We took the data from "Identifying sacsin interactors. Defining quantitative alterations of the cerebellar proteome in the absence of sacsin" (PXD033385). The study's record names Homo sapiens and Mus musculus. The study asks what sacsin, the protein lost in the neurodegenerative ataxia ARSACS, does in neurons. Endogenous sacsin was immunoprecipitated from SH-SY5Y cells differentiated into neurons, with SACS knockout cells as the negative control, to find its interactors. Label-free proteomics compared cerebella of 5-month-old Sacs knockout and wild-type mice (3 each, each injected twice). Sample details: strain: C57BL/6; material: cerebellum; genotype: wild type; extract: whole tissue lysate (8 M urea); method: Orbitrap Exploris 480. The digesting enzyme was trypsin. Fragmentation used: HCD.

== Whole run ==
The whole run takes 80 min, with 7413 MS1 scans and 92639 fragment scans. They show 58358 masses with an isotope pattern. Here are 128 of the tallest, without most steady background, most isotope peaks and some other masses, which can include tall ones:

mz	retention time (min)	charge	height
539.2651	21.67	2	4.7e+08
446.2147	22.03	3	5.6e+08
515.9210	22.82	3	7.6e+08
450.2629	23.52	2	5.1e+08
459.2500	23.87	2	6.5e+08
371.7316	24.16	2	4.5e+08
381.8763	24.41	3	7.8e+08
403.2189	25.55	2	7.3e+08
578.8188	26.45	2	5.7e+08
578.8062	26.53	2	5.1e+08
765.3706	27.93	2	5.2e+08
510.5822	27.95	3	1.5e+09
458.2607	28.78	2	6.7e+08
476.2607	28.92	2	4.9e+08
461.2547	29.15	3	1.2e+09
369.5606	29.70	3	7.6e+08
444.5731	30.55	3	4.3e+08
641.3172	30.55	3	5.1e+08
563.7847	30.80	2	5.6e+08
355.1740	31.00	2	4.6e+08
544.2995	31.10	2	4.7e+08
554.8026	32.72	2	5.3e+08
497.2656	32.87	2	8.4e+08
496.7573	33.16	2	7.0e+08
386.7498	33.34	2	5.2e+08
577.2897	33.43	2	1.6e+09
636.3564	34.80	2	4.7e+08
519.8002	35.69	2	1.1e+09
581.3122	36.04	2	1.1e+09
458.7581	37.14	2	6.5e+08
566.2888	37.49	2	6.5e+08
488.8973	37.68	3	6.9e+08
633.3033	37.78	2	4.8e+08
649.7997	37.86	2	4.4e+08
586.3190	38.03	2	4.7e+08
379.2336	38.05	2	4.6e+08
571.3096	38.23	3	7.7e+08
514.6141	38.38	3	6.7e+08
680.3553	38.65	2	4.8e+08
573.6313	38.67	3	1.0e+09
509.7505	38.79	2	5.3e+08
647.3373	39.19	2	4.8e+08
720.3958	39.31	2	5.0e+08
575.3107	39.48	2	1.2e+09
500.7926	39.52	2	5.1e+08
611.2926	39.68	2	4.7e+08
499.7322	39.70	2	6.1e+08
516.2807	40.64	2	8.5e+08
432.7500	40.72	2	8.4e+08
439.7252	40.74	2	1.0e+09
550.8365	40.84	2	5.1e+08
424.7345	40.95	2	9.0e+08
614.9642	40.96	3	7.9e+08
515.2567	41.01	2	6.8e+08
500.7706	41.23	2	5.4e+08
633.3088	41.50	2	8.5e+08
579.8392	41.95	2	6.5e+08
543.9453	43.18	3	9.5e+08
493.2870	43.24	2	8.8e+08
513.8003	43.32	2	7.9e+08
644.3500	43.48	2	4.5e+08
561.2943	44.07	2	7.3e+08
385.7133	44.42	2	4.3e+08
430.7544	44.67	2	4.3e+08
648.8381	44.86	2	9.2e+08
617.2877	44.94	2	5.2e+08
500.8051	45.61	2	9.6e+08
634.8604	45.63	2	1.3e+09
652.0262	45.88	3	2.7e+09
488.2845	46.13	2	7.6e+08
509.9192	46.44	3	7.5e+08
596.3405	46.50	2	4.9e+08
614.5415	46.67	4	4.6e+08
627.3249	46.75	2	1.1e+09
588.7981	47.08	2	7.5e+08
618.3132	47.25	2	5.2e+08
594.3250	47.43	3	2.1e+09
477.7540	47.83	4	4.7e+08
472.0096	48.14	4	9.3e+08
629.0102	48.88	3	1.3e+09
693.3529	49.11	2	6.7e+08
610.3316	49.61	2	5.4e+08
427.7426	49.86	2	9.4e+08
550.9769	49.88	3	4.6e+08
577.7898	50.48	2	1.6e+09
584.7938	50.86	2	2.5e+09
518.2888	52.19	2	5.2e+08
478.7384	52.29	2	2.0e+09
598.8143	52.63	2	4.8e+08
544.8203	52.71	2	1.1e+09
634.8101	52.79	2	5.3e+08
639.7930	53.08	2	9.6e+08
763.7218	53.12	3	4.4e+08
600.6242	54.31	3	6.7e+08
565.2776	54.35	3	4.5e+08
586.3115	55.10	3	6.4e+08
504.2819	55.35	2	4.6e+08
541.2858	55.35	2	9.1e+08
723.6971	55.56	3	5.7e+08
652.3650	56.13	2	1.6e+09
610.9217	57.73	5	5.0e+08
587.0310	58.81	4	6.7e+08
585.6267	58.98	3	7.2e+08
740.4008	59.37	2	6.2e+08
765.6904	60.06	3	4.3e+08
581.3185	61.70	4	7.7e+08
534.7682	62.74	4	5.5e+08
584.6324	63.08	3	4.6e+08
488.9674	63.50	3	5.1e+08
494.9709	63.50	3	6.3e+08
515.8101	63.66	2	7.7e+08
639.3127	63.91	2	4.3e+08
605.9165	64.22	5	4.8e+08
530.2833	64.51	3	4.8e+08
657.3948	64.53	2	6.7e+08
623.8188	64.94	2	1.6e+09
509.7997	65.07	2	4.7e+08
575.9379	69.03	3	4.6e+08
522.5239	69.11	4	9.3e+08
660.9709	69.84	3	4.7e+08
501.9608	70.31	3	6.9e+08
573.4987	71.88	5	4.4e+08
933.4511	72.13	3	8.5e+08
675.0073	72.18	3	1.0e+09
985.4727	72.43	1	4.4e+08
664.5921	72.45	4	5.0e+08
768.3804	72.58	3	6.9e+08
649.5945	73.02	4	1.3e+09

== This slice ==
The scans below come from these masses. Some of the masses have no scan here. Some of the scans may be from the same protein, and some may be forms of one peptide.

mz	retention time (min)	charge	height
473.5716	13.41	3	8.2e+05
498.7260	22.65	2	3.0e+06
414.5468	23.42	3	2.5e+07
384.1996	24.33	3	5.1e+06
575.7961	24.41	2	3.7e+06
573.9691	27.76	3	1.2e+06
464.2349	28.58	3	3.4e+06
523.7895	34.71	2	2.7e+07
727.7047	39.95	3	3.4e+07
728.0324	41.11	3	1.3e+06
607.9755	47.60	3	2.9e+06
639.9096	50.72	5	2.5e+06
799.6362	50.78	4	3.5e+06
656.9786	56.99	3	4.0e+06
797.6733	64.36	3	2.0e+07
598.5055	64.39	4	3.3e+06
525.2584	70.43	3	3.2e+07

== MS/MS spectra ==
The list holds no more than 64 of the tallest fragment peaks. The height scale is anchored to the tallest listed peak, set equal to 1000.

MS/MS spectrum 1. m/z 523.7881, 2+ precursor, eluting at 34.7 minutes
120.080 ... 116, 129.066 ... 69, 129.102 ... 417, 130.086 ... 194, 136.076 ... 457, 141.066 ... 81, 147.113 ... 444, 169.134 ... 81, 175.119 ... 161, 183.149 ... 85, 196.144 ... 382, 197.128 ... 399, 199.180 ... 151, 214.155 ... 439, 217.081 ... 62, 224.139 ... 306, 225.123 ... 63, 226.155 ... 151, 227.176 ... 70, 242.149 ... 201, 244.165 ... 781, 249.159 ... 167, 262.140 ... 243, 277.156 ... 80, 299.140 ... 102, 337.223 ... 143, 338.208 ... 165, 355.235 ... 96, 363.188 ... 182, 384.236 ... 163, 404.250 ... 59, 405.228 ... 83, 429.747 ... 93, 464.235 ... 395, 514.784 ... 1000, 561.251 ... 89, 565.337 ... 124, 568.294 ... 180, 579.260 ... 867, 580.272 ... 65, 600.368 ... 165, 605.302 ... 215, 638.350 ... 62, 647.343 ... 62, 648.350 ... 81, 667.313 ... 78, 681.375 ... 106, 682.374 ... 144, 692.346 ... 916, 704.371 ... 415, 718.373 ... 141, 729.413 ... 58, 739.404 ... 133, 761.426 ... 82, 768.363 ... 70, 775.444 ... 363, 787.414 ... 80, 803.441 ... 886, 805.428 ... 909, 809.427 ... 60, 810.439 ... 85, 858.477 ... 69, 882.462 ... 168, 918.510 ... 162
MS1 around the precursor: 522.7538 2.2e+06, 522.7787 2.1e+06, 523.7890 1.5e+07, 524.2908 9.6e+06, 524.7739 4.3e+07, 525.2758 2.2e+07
What each peak is:
  147.113 y1 +K
  262.140 y2 +D
  363.188 y3 +T
  464.235 y4 +T
  579.260 y5 +D
  692.346 y6 +L
  805.428 y7 +L
  918.510 y8 +L
  242.149 b2 +QL
  355.235 b3 +L
  129.102 y1-H2O
  130.086 y1-NH3
  561.251 y5-H2O
  787.414 y7-H2O
  224.139 b2-H2O
  225.123 b2-NH3
  337.223 b3-H2O
  338.208 b3-NH3
  565.337 b5-H2O
  882.462 b8-H2O
  214.155 a2
  514.784 precursor-H2O^2
  199.180 int. LL-CO
  217.081 int. DT
  227.176 int. LL
Putative peptide: QLLLDTTDK 99%
From: Spectrin beta chain (Sptbn2, Q68FG2)
Another precursor seems to contribute: RAVGPSSTQLYMVR (3+), giving y1 175.119, b4 384.236, y3 405.228, y4 568.294, y5 681.375, y6 809.427

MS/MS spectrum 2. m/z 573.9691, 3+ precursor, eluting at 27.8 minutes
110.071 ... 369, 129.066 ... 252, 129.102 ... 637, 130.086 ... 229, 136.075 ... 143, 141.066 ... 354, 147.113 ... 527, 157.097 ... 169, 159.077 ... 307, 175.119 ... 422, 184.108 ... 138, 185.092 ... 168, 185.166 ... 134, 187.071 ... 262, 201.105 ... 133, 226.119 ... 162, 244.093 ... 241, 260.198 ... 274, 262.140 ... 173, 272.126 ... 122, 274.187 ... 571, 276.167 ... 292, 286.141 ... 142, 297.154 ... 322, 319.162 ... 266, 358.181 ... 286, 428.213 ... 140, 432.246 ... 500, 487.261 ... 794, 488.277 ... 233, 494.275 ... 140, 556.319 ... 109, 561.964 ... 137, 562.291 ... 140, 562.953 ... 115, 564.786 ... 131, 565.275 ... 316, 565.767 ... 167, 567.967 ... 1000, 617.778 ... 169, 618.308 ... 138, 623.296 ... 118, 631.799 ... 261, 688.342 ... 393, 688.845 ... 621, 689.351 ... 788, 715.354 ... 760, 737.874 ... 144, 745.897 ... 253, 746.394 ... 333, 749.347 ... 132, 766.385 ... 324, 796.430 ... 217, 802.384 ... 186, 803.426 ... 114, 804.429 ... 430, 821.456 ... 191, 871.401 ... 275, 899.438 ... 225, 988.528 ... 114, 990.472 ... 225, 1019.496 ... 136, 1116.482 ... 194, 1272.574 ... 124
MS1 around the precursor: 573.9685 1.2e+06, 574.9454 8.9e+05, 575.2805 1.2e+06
What each peak is:
  175.119 y1 +R
  487.261 y4 +PQS
  618.308 y5 +M
  715.354 y6 +P
  358.181 y6^2
  802.384 y7 +S
  899.438 y8 +P
  689.351 y13^2
  745.897 y14^2 +L
  796.430 y15^2 +T
  821.456 b8
  804.429 b8-NH3
  988.528 b10-NH3
  494.275 b10-H2O^2
  567.967 precursor-H2O^3
  226.119 int. GPA
  746.394 y14^2 iso1
Putative peptide: QTLPRGPAPSPMPQSR 99%
From: Spectrin beta chain (Sptbn2, Q68FG2)

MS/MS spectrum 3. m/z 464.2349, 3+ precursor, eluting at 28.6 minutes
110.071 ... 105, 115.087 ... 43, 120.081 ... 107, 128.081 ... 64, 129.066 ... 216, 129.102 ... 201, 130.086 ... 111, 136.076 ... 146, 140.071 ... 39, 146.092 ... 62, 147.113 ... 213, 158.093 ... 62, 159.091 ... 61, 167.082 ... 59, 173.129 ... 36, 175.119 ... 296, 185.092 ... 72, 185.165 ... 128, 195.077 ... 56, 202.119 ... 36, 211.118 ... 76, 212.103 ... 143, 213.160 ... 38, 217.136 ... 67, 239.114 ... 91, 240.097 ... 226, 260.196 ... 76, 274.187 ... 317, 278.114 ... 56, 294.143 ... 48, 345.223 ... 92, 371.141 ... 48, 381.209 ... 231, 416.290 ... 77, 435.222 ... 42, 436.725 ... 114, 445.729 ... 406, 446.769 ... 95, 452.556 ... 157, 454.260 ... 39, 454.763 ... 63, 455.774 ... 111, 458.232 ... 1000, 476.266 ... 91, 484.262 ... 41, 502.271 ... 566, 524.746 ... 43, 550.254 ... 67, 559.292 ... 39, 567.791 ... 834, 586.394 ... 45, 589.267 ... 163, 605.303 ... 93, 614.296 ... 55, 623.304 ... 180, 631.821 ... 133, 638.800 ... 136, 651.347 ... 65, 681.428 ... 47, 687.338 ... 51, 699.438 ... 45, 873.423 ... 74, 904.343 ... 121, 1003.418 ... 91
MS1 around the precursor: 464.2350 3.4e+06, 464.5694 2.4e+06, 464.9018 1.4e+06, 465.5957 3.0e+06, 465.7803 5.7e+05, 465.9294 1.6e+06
What each peak is:
  175.119 y1 +R
  274.187 y2 +V
  345.223 y3 +A
  476.266 y4 +M
  605.303 y5 +E
  381.209 y6^2 +R
  445.729 y7^2 +E
  502.271 y8^2 +L
  567.791 y9^2 +M
  631.821 y10^2 +Q
  158.093 y1-NH3
  873.423 y7-NH3
  436.725 y7-H2O^2
  623.304 y10-NH3^2
  239.114 b2-H2O
  240.097 b2-NH3
  371.141 b3-NH3
  550.254 b9-H2O^2
  458.232 precursor-H2O^3
Putative peptide: QQMLEREMAVR 99%
From: Spectrin beta chain (Sptbn2, Q68FG2)

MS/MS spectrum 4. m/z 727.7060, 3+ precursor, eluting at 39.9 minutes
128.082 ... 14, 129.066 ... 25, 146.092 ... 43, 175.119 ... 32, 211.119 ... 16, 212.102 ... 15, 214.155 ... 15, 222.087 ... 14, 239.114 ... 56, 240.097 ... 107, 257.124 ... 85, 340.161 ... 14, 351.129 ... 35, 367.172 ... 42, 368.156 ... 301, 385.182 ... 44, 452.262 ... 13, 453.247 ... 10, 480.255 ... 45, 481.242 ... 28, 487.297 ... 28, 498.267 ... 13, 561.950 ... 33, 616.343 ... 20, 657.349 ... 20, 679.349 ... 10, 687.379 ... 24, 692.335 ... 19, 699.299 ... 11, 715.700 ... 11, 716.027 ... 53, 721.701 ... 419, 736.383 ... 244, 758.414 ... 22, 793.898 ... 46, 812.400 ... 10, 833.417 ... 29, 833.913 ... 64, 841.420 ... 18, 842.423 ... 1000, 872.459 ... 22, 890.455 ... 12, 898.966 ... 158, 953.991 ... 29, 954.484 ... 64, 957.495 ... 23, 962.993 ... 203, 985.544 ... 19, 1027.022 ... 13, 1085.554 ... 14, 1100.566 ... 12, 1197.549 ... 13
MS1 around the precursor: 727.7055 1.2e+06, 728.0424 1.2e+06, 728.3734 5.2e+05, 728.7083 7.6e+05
What each peak is:
  175.119 y1 +R
  487.297 y4 +ALQ
  616.343 y5 +E
  687.379 y6 +A
  758.414 y7 +A
  872.459 y8 +N
  985.544 y9 +L
  1100.566 y10 +D
  657.349 y12^2 +GR
  736.383 y14^2 +GT
  793.898 y15^2 +D
  842.423 y16^2 +P
  898.966 y17^2 +L
  962.993 y18^2 +Q
  1027.022 y19^2 +Q
  257.124 b2 +QQ
  385.182 b3 +Q
  498.267 b4 +L
  833.417 y16-H2O^2
  833.913 y16-NH3^2
  890.455 y17-NH3^2
  953.991 y18-H2O^2
  954.484 y18-NH3^2
  239.114 b2-H2O
  240.097 b2-NH3
  367.172 b3-H2O
  368.156 b3-NH3
  480.255 b4-H2O
  481.242 b4-NH3
  692.335 b6-H2O
  721.701 precursor-H2O^3
Putative peptide: QQQLPDGTGRDLNAAEALQR 99%
From: Spectrin beta chain (Sptbn2, Q68FG2)

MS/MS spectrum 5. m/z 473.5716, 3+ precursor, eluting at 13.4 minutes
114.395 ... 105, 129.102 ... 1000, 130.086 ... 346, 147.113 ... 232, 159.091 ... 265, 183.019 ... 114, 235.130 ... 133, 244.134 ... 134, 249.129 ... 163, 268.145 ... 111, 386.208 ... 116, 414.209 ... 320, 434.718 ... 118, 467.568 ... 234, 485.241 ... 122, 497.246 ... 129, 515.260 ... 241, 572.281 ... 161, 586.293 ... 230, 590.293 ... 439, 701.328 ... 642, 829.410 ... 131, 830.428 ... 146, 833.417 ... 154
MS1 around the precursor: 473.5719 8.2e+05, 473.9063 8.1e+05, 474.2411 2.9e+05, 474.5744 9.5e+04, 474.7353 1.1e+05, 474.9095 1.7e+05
What each peak is:
  147.113 y1 +K
  590.293 y4 +WQE
  833.417 y6 +DK
  414.209 b3 +RQE
  515.260 b4 +T
  586.293 b5 +A
  701.328 b6 +D
  829.410 b7 +K
  572.281 b9^2 +WQ
  129.102 y1-H2O
  130.086 y1-NH3
  268.145 b2-NH3
  497.246 b4-H2O
  249.129 b4-H2O^2
  467.568 precursor-H2O^3
  159.091 W immonium
Putative peptide: RQETADKWQEK 99%
From: Spectrin beta chain (Sptbn2, Q68FG2)

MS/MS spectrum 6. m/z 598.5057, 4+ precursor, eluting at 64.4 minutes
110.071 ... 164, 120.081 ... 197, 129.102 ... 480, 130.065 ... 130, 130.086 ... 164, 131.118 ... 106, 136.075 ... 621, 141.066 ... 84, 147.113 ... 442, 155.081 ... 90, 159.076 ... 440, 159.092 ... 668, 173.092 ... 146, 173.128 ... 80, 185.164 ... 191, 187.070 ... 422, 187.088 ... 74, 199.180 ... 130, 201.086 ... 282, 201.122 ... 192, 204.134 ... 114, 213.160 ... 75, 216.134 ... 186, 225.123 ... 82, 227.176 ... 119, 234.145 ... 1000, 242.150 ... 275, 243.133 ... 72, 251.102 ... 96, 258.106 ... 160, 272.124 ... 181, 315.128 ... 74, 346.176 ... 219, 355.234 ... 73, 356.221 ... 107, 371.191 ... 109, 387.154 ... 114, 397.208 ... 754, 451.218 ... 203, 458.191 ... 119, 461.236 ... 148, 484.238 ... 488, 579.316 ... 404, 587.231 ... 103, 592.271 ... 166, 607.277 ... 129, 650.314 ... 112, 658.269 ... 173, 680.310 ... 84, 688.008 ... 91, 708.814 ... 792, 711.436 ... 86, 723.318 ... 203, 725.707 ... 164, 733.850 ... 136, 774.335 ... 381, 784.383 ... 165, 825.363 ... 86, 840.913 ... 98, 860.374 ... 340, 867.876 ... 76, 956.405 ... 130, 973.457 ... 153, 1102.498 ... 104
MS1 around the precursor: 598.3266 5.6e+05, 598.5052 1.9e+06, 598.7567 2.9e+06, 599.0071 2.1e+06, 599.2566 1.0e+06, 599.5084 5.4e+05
What each peak is:
  147.113 y1 +K
  461.236 y4 +GQE
  592.271 y5 +M
  723.318 y6 +M
  860.374 y7 +H
  973.457 y8 +L
  1102.498 y9 +E
  680.310 y11^2 +EQ
  708.814 y12^2 +G
  774.335 y13^2 +M
  187.070 b2 +DA
  258.106 b3 +A
  387.154 b4 +E
  458.191 b5 +A
  587.231 b6 +E
  658.269 b7 +A
  129.102 y1-H2O
  130.086 y1-NH3
  607.277 y10-NH3^2
  159.076 a2
  272.124 int. AAE
  315.128 int. GEQ
  371.191 int. QEL
  110.071 H immonium
  159.092 W immonium
Putative peptide: DAAEAEAWMGEQELHMMGQEK 99%
From: Spectrin beta chain (Sptbn2, Q68FG2)

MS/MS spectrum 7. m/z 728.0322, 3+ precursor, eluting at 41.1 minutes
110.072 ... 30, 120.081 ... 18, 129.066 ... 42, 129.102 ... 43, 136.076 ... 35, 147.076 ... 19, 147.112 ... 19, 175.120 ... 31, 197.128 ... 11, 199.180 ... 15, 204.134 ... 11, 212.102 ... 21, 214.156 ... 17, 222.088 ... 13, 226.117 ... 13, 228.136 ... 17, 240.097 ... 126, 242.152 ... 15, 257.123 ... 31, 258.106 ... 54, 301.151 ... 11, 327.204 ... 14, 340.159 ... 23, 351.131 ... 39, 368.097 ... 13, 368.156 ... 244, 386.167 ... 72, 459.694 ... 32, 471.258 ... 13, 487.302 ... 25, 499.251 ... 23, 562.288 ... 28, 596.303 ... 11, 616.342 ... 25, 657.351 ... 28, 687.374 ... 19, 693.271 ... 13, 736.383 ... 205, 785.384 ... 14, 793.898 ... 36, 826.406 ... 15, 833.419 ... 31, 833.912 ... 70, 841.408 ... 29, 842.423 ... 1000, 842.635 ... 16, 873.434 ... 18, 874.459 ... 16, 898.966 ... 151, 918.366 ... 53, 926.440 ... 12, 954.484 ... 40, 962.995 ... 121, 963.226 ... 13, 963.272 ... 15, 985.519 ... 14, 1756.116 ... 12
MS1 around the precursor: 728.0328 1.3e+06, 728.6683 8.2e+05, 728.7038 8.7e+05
Compared with scan 4, this peptide measures about 0.98 Da heavier. The peaks in common include that scan's y5, y6, y12^2, y14^2, y15^2, y16^2, y17^2 and y18^2. Moved by the same mass: that scan's b2 to 258.106, b3 to 386.167, b4 to 499.251.
What each peak is:
  175.120 y1 +R
  487.302 y4 +ALQ
  616.342 y5 +E
  687.374 y6 +A
  657.351 y12^2
  736.383 y14^2 +GT
  793.898 y15^2 +D
  842.423 y16^2 +P
  898.966 y17^2 +L
  962.995 y18^2 +Q
  258.106 b2 +Q(+0.98)Q
  386.167 b3 +Q
  499.251 b4 +L
  596.303 b5 +P
  785.384 y15-NH3^2
  833.419 y16-H2O^2
  833.912 y16-NH3^2
  954.484 y18-NH3^2
  240.097 b2-H2O
  368.156 b3-H2O
  471.258 a4
  214.156 int. QL-CO
  228.136 int. LN
  242.152 int. QL
  257.123 int. QQ
Putative peptide: Q(+0.98)QQLPDGTGRDLNAAEALQR 80% / QQ(+0.98)QLPDGTGRDLNAAEALQR 15%
Too few site-determining ions to place the modification firmly.
From: Spectrin beta chain (Sptbn2, Q68FG2)

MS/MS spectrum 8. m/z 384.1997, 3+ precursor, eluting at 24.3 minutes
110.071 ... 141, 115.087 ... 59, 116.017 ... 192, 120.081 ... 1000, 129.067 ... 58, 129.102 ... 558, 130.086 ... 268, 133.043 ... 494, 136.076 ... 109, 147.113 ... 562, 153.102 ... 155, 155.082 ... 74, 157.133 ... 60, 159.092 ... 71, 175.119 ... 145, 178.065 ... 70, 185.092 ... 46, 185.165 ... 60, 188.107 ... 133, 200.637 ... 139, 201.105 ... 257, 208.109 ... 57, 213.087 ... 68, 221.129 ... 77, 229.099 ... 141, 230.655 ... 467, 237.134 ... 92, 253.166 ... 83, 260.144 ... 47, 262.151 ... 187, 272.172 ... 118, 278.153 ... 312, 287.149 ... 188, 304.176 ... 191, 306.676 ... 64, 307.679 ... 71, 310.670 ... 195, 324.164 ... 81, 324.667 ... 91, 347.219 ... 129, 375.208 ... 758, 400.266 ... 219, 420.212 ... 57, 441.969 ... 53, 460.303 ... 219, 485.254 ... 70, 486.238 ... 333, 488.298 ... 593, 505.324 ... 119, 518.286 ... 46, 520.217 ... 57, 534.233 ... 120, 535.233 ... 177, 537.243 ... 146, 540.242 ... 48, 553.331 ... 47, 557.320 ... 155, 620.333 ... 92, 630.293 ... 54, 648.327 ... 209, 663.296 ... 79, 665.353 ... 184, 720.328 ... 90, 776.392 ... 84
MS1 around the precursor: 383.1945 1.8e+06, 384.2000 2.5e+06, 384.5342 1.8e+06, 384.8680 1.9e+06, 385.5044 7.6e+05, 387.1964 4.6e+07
What each peak is:
  147.113 y1 +K
  278.153 y2 +M
  663.296 y5 +C(+57.02)QP
  304.176 b2 +FR
  375.208 b3 +A
  188.107 b3^2
  488.298 b4 +L
  648.327 b5 +C(+57.02)
  324.667 b5^2
  776.392 b6 +Q
  129.102 y1-H2O
  130.086 y1-NH3
  260.144 y2-H2O
  485.254 y4-H2O
  486.238 y4-NH3
  287.149 b2-NH3
  347.219 a3
  460.303 a4
  620.333 a5
  201.105 int. PM-CO
  229.099 int. PM
  120.081 F immonium
  133.043 C(cam) immonium
Putative peptide: FRALC(+57.02)QPMK 99%
From: Spectrin beta chain (Sptbn2, Q68FG2)

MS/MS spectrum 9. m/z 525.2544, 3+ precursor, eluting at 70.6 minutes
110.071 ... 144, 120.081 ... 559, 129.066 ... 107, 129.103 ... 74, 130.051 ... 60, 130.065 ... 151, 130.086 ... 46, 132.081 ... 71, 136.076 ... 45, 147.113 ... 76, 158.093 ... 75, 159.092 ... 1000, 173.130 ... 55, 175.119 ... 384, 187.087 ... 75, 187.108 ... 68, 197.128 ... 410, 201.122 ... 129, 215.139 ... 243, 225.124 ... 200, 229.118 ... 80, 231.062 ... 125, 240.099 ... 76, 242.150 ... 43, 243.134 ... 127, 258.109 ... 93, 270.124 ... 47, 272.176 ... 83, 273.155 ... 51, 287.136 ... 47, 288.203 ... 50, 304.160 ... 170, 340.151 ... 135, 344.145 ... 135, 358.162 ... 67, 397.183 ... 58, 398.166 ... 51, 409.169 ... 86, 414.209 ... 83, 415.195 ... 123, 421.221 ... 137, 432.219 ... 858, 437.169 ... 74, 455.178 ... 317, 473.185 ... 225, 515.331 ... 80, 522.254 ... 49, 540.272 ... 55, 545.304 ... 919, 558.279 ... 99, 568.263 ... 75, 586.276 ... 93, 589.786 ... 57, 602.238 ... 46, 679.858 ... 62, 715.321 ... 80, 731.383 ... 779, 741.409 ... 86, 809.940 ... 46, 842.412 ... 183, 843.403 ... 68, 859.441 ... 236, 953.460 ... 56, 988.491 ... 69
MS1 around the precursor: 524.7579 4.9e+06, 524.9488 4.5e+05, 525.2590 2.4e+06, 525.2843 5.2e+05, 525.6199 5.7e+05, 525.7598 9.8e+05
What each peak is:
  175.119 y1 +R
  304.160 y2 +E
  432.219 y3 +Q
  545.304 y4 +I
  273.155 y4^2
  731.383 y5 +W
  859.441 y6 +Q
  988.491 y7 +E
  243.134 b2 +EL
  358.162 b3 +D
  473.185 b4 +D
  586.276 b5 +L
  715.321 b6 +E
  158.093 y1-NH3
  287.136 y2-NH3
  414.209 y3-H2O
  415.195 y3-NH3
  842.412 y6-NH3
  421.221 y6-H2O^2
  225.124 b2-H2O
  340.151 b3-H2O
  455.178 b4-H2O
  568.263 b5-H2O
  215.139 a2
  558.279 a5
  201.122 int. LD-CO
  229.118 int. LD
  231.062 int. DD
  240.099 int. EQ-H2O
  242.150 int. IQ
  258.109 int. EQ
  344.145 int. LDD
  159.092 W immonium
Putative peptide: ELDDLEQWIQER 99%
From: Spectrin beta chain (Sptbn2, Q68FG2)

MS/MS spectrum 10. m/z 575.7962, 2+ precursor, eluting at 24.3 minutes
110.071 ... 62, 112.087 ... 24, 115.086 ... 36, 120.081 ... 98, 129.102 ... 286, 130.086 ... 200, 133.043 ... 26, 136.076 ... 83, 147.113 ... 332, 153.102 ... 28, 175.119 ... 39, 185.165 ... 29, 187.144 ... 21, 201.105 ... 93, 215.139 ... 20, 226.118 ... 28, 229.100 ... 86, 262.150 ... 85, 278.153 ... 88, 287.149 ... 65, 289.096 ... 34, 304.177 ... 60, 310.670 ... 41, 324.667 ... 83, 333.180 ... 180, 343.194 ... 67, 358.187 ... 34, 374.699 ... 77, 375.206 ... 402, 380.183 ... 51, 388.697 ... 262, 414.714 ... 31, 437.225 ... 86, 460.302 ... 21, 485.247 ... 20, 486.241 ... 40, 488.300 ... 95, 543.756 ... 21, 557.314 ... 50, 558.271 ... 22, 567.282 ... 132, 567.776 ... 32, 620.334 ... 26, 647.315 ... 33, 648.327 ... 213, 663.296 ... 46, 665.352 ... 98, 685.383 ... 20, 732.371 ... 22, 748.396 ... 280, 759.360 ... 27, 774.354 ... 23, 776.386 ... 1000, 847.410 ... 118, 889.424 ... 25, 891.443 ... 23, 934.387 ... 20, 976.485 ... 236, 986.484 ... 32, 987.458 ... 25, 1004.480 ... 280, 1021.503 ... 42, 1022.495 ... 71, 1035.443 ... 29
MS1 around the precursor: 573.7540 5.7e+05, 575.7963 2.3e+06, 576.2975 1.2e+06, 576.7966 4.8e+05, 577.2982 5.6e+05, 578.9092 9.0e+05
What each peak is:
  147.113 y1 +K
  278.153 y2 +M
  375.206 y3 +P
  663.296 y5 +C(+57.02)Q
  847.410 y7 +LA
  304.177 b2 +FR
  488.300 b4 +LA
  648.327 b5 +C(+57.02)
  324.667 b5^2
  776.386 b6 +Q
  388.697 b6^2
  437.225 b7^2 +P
  1004.480 b8 +M
  129.102 y1-H2O
  130.086 y1-NH3
  486.241 y4-NH3
  287.149 b2-NH3
  759.360 b6-NH3
  380.183 b6-NH3^2
  987.458 b8-NH3
  460.302 a4
  620.334 a5
  748.396 a6
  976.485 a8
  567.282 precursor-NH3^2
  201.105 int. PM-CO
  226.118 int. QP
  229.100 int. PM
  289.096 int. C(+57.02)Q
  112.087 R-NH3 immonium
  120.081 F immonium
  133.043 C(cam) immonium
Putative peptide: FRLAC(+57.02)QPMK 50% / FRALC(+57.02)QPMK 25%
The peaks leave doubt about the order of one residue pair.

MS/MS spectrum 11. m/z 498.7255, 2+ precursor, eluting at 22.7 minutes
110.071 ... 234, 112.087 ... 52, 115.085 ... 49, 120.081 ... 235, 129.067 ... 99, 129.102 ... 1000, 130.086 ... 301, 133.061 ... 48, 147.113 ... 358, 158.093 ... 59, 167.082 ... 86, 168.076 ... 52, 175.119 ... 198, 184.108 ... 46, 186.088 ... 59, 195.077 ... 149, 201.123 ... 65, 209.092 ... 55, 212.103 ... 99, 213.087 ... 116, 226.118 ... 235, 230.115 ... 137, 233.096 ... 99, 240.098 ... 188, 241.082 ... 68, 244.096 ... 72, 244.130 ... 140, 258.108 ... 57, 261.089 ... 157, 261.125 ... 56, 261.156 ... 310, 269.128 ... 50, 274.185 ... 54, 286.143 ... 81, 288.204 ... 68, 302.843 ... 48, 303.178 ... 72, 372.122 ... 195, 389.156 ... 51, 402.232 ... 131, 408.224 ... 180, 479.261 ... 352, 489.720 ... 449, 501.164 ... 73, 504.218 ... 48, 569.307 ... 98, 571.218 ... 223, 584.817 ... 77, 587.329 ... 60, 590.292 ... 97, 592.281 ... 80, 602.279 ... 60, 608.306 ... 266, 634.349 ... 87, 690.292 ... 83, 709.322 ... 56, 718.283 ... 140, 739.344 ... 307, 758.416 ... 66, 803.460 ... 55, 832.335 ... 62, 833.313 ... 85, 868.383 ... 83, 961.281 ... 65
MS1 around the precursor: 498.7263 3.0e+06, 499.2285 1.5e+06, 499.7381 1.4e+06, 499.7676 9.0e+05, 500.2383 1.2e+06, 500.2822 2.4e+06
What each peak is:
  147.113 y1 +K
  261.156 y2 +N
  408.224 y3 +F
  479.261 y4 +A
  608.306 y5 +E
  739.344 y6 +M
  868.383 y7 +E
  258.108 b2 +QE
  129.102 y1-H2O
  130.086 y1-NH3
  244.130 y2-NH3
  590.292 y5-H2O
  240.098 b2-H2O
  241.082 b2-NH3
  372.122 b3-NH3
  501.164 b4-NH3
  571.218 b5-H2O
  718.283 b6-H2O
  832.335 b7-H2O
  833.313 b7-NH3
  230.115 a2
  489.720 precursor-H2O^2
  233.096 int. EM-CO
  261.089 int. EM
  120.081 F immonium
Putative peptide: QEMEAFNK 99%
From: Spectrin beta chain (Sptbn2, Q68FG2)

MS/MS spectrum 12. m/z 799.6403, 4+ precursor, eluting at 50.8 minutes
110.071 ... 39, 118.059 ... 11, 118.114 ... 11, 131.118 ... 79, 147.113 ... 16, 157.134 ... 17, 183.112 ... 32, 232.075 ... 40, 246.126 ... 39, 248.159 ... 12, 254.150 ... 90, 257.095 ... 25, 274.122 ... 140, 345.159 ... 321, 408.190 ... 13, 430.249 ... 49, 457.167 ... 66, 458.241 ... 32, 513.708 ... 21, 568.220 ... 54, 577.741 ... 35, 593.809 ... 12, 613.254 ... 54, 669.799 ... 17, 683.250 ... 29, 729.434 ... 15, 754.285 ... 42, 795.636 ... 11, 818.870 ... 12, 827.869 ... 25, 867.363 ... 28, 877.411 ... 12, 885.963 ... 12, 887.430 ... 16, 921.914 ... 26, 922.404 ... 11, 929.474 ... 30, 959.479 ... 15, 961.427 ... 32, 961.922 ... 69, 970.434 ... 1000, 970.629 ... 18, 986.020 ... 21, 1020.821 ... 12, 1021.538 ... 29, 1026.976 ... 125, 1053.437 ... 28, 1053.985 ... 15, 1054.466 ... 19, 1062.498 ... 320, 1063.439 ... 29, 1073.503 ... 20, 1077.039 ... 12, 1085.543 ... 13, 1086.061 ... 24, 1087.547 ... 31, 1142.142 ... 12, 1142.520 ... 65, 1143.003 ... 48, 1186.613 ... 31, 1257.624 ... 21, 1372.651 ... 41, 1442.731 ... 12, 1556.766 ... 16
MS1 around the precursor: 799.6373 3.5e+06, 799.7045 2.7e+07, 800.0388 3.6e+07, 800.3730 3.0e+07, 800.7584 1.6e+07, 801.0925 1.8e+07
What each peak is:
  147.113 y1 +K
  729.434 y6
  959.479 y8 +DD
  1087.547 y9 +Q
  1186.613 y10 +V
  593.809 y10^2
  1442.731 y12 +QQ
  885.963 y15^2 +TQV
  929.474 y16^2 +S
  986.020 y17^2 +L
  1021.538 y18^2 +A
  1085.543 y19^2 +Q
  457.167 b7^2
  513.708 b8^2 +I
  577.741 b9^2 +Q
  613.254 b10^2 +A
  669.799 b11^2 +L
  827.869 b14^2 +STQ
  877.411 b15^2 +V
  1077.039 y19-NH3^2
  818.870 b14-H2O^2
  110.071 H immonium
Putative peptide: HC(+57.02)AYEHDIQALSTQVQQVQDDGQRLQK 90%
From: Spectrin beta chain (Sptbn2, Q68FG2)
Another precursor seems to contribute: LC(+57.02)AIPNLRENYGELADC(+57.02)C(+57.02)TK (3+), giving y2 248.159, b2 274.122, b3 345.159, y3 408.190, b4 458.241, y4 568.220, y5 683.250, y6 754.285, y9 1053.437

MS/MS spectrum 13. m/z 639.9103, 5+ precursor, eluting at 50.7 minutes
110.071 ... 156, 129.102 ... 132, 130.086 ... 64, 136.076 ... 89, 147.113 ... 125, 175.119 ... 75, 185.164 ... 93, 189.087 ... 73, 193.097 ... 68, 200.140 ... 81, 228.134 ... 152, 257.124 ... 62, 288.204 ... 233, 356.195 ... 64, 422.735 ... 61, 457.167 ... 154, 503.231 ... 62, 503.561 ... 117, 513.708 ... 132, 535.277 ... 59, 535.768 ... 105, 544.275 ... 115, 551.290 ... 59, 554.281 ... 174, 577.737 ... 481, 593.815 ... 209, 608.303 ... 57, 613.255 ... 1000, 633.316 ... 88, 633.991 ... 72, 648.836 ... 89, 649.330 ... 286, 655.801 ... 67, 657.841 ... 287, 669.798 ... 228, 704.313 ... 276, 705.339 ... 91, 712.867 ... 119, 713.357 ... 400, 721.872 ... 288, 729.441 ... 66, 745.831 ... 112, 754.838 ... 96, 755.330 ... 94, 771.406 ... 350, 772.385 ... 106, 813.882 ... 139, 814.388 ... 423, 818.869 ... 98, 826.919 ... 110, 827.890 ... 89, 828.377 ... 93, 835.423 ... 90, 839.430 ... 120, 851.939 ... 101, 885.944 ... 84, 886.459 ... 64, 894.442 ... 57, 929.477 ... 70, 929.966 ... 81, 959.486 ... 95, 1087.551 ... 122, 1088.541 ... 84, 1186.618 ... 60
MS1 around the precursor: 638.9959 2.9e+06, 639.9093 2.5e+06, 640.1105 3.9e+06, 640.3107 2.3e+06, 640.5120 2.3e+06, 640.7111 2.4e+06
Same neutral mass as scan 12, in a different charge state and at about the same time. Shared peaks include scan 12's b11^2, y1, y6, y8, y9, y10, y10^2 and y16^2.
What each peak is:
  147.113 y1 +K
  729.441 y6
  422.735 y7^2 +D
  959.486 y8 +D
  1087.551 y9 +Q
  544.275 y9^2
  1186.618 y10 +V
  593.815 y10^2
  657.841 y11^2 +Q
  721.872 y12^2 +Q
  771.406 y13^2 +V
  835.423 y14^2 +Q
  929.477 y16^2 +ST
  457.167 b7^2
  513.708 b8^2 +I
  577.737 b9^2 +Q
  613.255 b10^2 +A
  669.798 b11^2 +L
  129.102 y1-H2O
  130.086 y1-NH3
  535.277 y9-H2O^2
  535.768 y9-NH3^2
  648.836 y11-H2O^2
  649.330 y11-NH3^2
  712.867 y12-H2O^2
  713.357 y12-NH3^2
  826.919 y14-NH3^2
  704.313 b12-H2O^2
  754.838 b13-H2O^2
  755.330 b13-NH3^2
  818.869 b14-H2O^2
  189.087 int. ST
  200.140 int. QV-CO
  228.134 int. QV
  257.124 int. QQ
  356.195 int. QVQ
  110.071 H immonium
  136.076 Y immonium
Putative peptide: HC(+57.02)AYEHDIQALSTQVQQVQDDGQRLQK 99%
From: Spectrin beta chain (Sptbn2, Q68FG2)

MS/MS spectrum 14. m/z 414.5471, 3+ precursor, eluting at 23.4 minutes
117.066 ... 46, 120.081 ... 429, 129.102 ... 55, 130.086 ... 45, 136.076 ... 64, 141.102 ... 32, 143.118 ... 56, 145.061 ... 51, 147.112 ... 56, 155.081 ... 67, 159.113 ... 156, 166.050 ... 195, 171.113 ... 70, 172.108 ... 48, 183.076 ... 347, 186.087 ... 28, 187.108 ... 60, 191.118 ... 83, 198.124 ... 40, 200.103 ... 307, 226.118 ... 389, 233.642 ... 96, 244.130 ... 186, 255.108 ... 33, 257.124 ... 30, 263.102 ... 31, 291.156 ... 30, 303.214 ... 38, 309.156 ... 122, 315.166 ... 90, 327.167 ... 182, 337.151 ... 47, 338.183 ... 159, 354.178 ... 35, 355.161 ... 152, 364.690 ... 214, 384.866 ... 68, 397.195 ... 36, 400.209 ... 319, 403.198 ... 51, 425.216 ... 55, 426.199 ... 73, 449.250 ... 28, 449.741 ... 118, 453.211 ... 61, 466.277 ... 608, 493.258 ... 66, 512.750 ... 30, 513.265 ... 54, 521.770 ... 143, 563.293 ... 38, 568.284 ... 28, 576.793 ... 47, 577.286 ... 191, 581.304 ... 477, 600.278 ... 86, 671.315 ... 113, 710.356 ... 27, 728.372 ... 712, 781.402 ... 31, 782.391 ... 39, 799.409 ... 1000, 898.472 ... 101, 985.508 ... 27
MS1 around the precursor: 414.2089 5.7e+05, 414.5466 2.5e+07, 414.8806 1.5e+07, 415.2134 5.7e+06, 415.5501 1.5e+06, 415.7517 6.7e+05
What each peak is:
  147.112 y1 +K
  303.214 y2 +R
  466.277 y3 +Y
  233.642 y3^2
  581.304 y4 +D
  291.156 y4^2
  728.372 y5 +F
  364.690 y5^2
  799.409 y6 +A
  400.209 y6^2
  898.472 y7 +V
  449.741 y7^2
  985.508 y8 +S
  493.258 y8^2
  521.770 y9^2 +G
  200.103 b2 +AQ
  257.124 b3 +G
  129.102 y1-H2O
  130.086 y1-NH3
  449.250 y3-NH3
  563.293 y4-H2O
  710.356 y5-H2O
  781.402 y6-H2O
  576.793 y10-H2O^2
  577.286 y10-NH3^2
  183.076 b2-NH3
  425.216 b5-H2O
  426.199 b5-NH3
  172.108 a2
  117.066 int. GS-CO
  143.118 int. VA-CO
  145.061 int. GS
  159.113 int. SV-CO
  171.113 int. VA
  186.087 int. QG
  187.108 int. SV
  226.118 int. GSV-H2O
  244.130 int. GSV
  263.102 int. FD
  315.166 int. GSVA
  120.081 F immonium
  136.076 Y immonium
Putative peptide: AQGSVAFDYRK 99%
From: Spectrin beta chain (Sptbn2, Q68FG2)

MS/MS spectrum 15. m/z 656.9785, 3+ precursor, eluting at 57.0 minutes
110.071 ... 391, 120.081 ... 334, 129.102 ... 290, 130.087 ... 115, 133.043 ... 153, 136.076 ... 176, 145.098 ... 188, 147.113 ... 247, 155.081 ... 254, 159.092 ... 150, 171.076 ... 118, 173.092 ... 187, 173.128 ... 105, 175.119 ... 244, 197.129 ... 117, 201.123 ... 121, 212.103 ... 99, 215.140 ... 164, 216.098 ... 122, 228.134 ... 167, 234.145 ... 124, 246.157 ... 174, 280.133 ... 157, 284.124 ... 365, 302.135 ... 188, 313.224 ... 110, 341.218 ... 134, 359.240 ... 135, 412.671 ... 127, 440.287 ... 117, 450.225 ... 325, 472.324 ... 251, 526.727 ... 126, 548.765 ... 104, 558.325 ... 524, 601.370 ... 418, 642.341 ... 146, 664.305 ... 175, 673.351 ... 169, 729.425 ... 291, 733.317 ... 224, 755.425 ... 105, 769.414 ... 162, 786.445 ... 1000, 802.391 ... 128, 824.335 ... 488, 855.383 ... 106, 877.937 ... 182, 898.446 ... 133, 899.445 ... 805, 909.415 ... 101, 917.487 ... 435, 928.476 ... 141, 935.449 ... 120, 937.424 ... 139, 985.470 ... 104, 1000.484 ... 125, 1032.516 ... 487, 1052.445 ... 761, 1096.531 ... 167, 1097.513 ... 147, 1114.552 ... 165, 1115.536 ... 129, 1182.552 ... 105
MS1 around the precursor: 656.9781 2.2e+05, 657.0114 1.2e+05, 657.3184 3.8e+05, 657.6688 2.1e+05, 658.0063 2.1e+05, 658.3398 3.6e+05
What each peak is:
  175.119 y1 +R
  246.157 y2 +A
  359.240 y3 +L
  472.324 y4 +L
  601.370 y5 +E
  729.425 y6 +Q
  786.445 y7 +G
  917.487 y8 +M
  1032.516 y9 +D
  664.305 b6
  824.335 b7 +C(+57.02)
  412.671 b7^2
  937.424 b8 +I
  1052.445 b9 +D
  526.727 b9^2
  769.414 y7-NH3
  280.133 b5-H2O^2
  120.081 F immonium
  133.043 C(cam) immonium
Putative peptide: ADRFSSC(+57.02)IDMGQELLAR 99%
From: Spectrin beta chain (Sptbn2, Q68FG2)

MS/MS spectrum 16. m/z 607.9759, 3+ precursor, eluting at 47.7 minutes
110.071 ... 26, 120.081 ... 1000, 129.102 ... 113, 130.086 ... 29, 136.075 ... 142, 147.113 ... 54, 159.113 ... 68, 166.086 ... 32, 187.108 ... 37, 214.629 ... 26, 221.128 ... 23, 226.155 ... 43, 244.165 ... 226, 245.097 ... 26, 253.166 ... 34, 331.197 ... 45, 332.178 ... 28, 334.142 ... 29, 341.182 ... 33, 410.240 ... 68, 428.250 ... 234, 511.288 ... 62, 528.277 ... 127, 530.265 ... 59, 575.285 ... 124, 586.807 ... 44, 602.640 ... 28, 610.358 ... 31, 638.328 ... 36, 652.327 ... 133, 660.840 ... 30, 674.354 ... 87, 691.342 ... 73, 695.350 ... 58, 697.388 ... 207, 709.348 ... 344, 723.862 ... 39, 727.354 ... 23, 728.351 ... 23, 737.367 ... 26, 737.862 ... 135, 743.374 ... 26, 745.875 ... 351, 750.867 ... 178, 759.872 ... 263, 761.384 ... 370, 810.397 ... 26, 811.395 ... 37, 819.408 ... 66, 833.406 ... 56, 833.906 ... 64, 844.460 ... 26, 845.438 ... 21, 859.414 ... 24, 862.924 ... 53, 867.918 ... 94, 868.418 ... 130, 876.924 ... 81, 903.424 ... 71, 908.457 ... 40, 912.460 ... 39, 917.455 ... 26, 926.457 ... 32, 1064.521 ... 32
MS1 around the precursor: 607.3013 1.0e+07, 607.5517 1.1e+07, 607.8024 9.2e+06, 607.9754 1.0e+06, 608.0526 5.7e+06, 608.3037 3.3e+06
What each peak is:
  147.113 y1 +K
  244.165 y2 +P
  917.455 y7
  1064.521 y8 +F
  129.102 y1-H2O
  130.086 y1-NH3
  226.155 y2-H2O
  120.081 F immonium
Putative peptide: ASSTANLIFEDC(+57.02)RIPK 90%
From: Short-chain specific acyl-CoA dehydrogenase, mitochondrial (Acads, Q07417)

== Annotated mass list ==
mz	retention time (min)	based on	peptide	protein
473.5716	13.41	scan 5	RQETADKWQEK	Sptbn2
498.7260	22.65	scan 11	QEMEAFNK	Sptbn2
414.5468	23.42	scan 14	AQGSVAFDYRK	Sptbn2
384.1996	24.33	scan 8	FRALC(+57.02)QPMK	Sptbn2
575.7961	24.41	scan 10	FRLAC(+57.02)QPMK (only a guess)	-
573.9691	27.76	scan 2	QTLPRGPAPSPMPQSR	Sptbn2
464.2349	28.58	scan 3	QQMLEREMAVR	Sptbn2
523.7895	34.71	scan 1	QLLLDTTDK	Sptbn2
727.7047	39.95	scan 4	QQQLPDGTGRDLNAAEALQR	Sptbn2
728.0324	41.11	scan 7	Q(+0.98)QQLPDGTGRDLNAAEALQR (site uncertain)	Sptbn2
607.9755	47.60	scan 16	ASSTANLIFEDC(+57.02)RIPK	Acads
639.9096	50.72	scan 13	HC(+57.02)AYEHDIQALSTQVQQVQDDGQRLQK	Sptbn2
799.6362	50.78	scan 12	HC(+57.02)AYEHDIQALSTQVQQVQDDGQRLQK	Sptbn2
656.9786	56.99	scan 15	ADRFSSC(+57.02)IDMGQELLAR	Sptbn2
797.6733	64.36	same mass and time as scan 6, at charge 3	DAAEAEAWMGEQELHMMGQEK	Sptbn2
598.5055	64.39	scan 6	DAAEAEAWMGEQELHMMGQEK	Sptbn2
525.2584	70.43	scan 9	ELDDLEQWIQER	Sptbn2

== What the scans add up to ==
- Scans 1, 2, 3, 4, 5, 6, 7, 8, 9, 11, 12, 13, 14 and 15: 12 peptides of Spectrin beta chain (Sptbn2, Q68FG2). These scans cover residues 1425-1435, 1470-1478, 1596-1616, 1702-1713, 1821-1840, 1842-1868, 1901-1909, 1960-1976, 1995-2005, 2183-2198, 2229-2236 and 2281-2291 of its 2388 residues.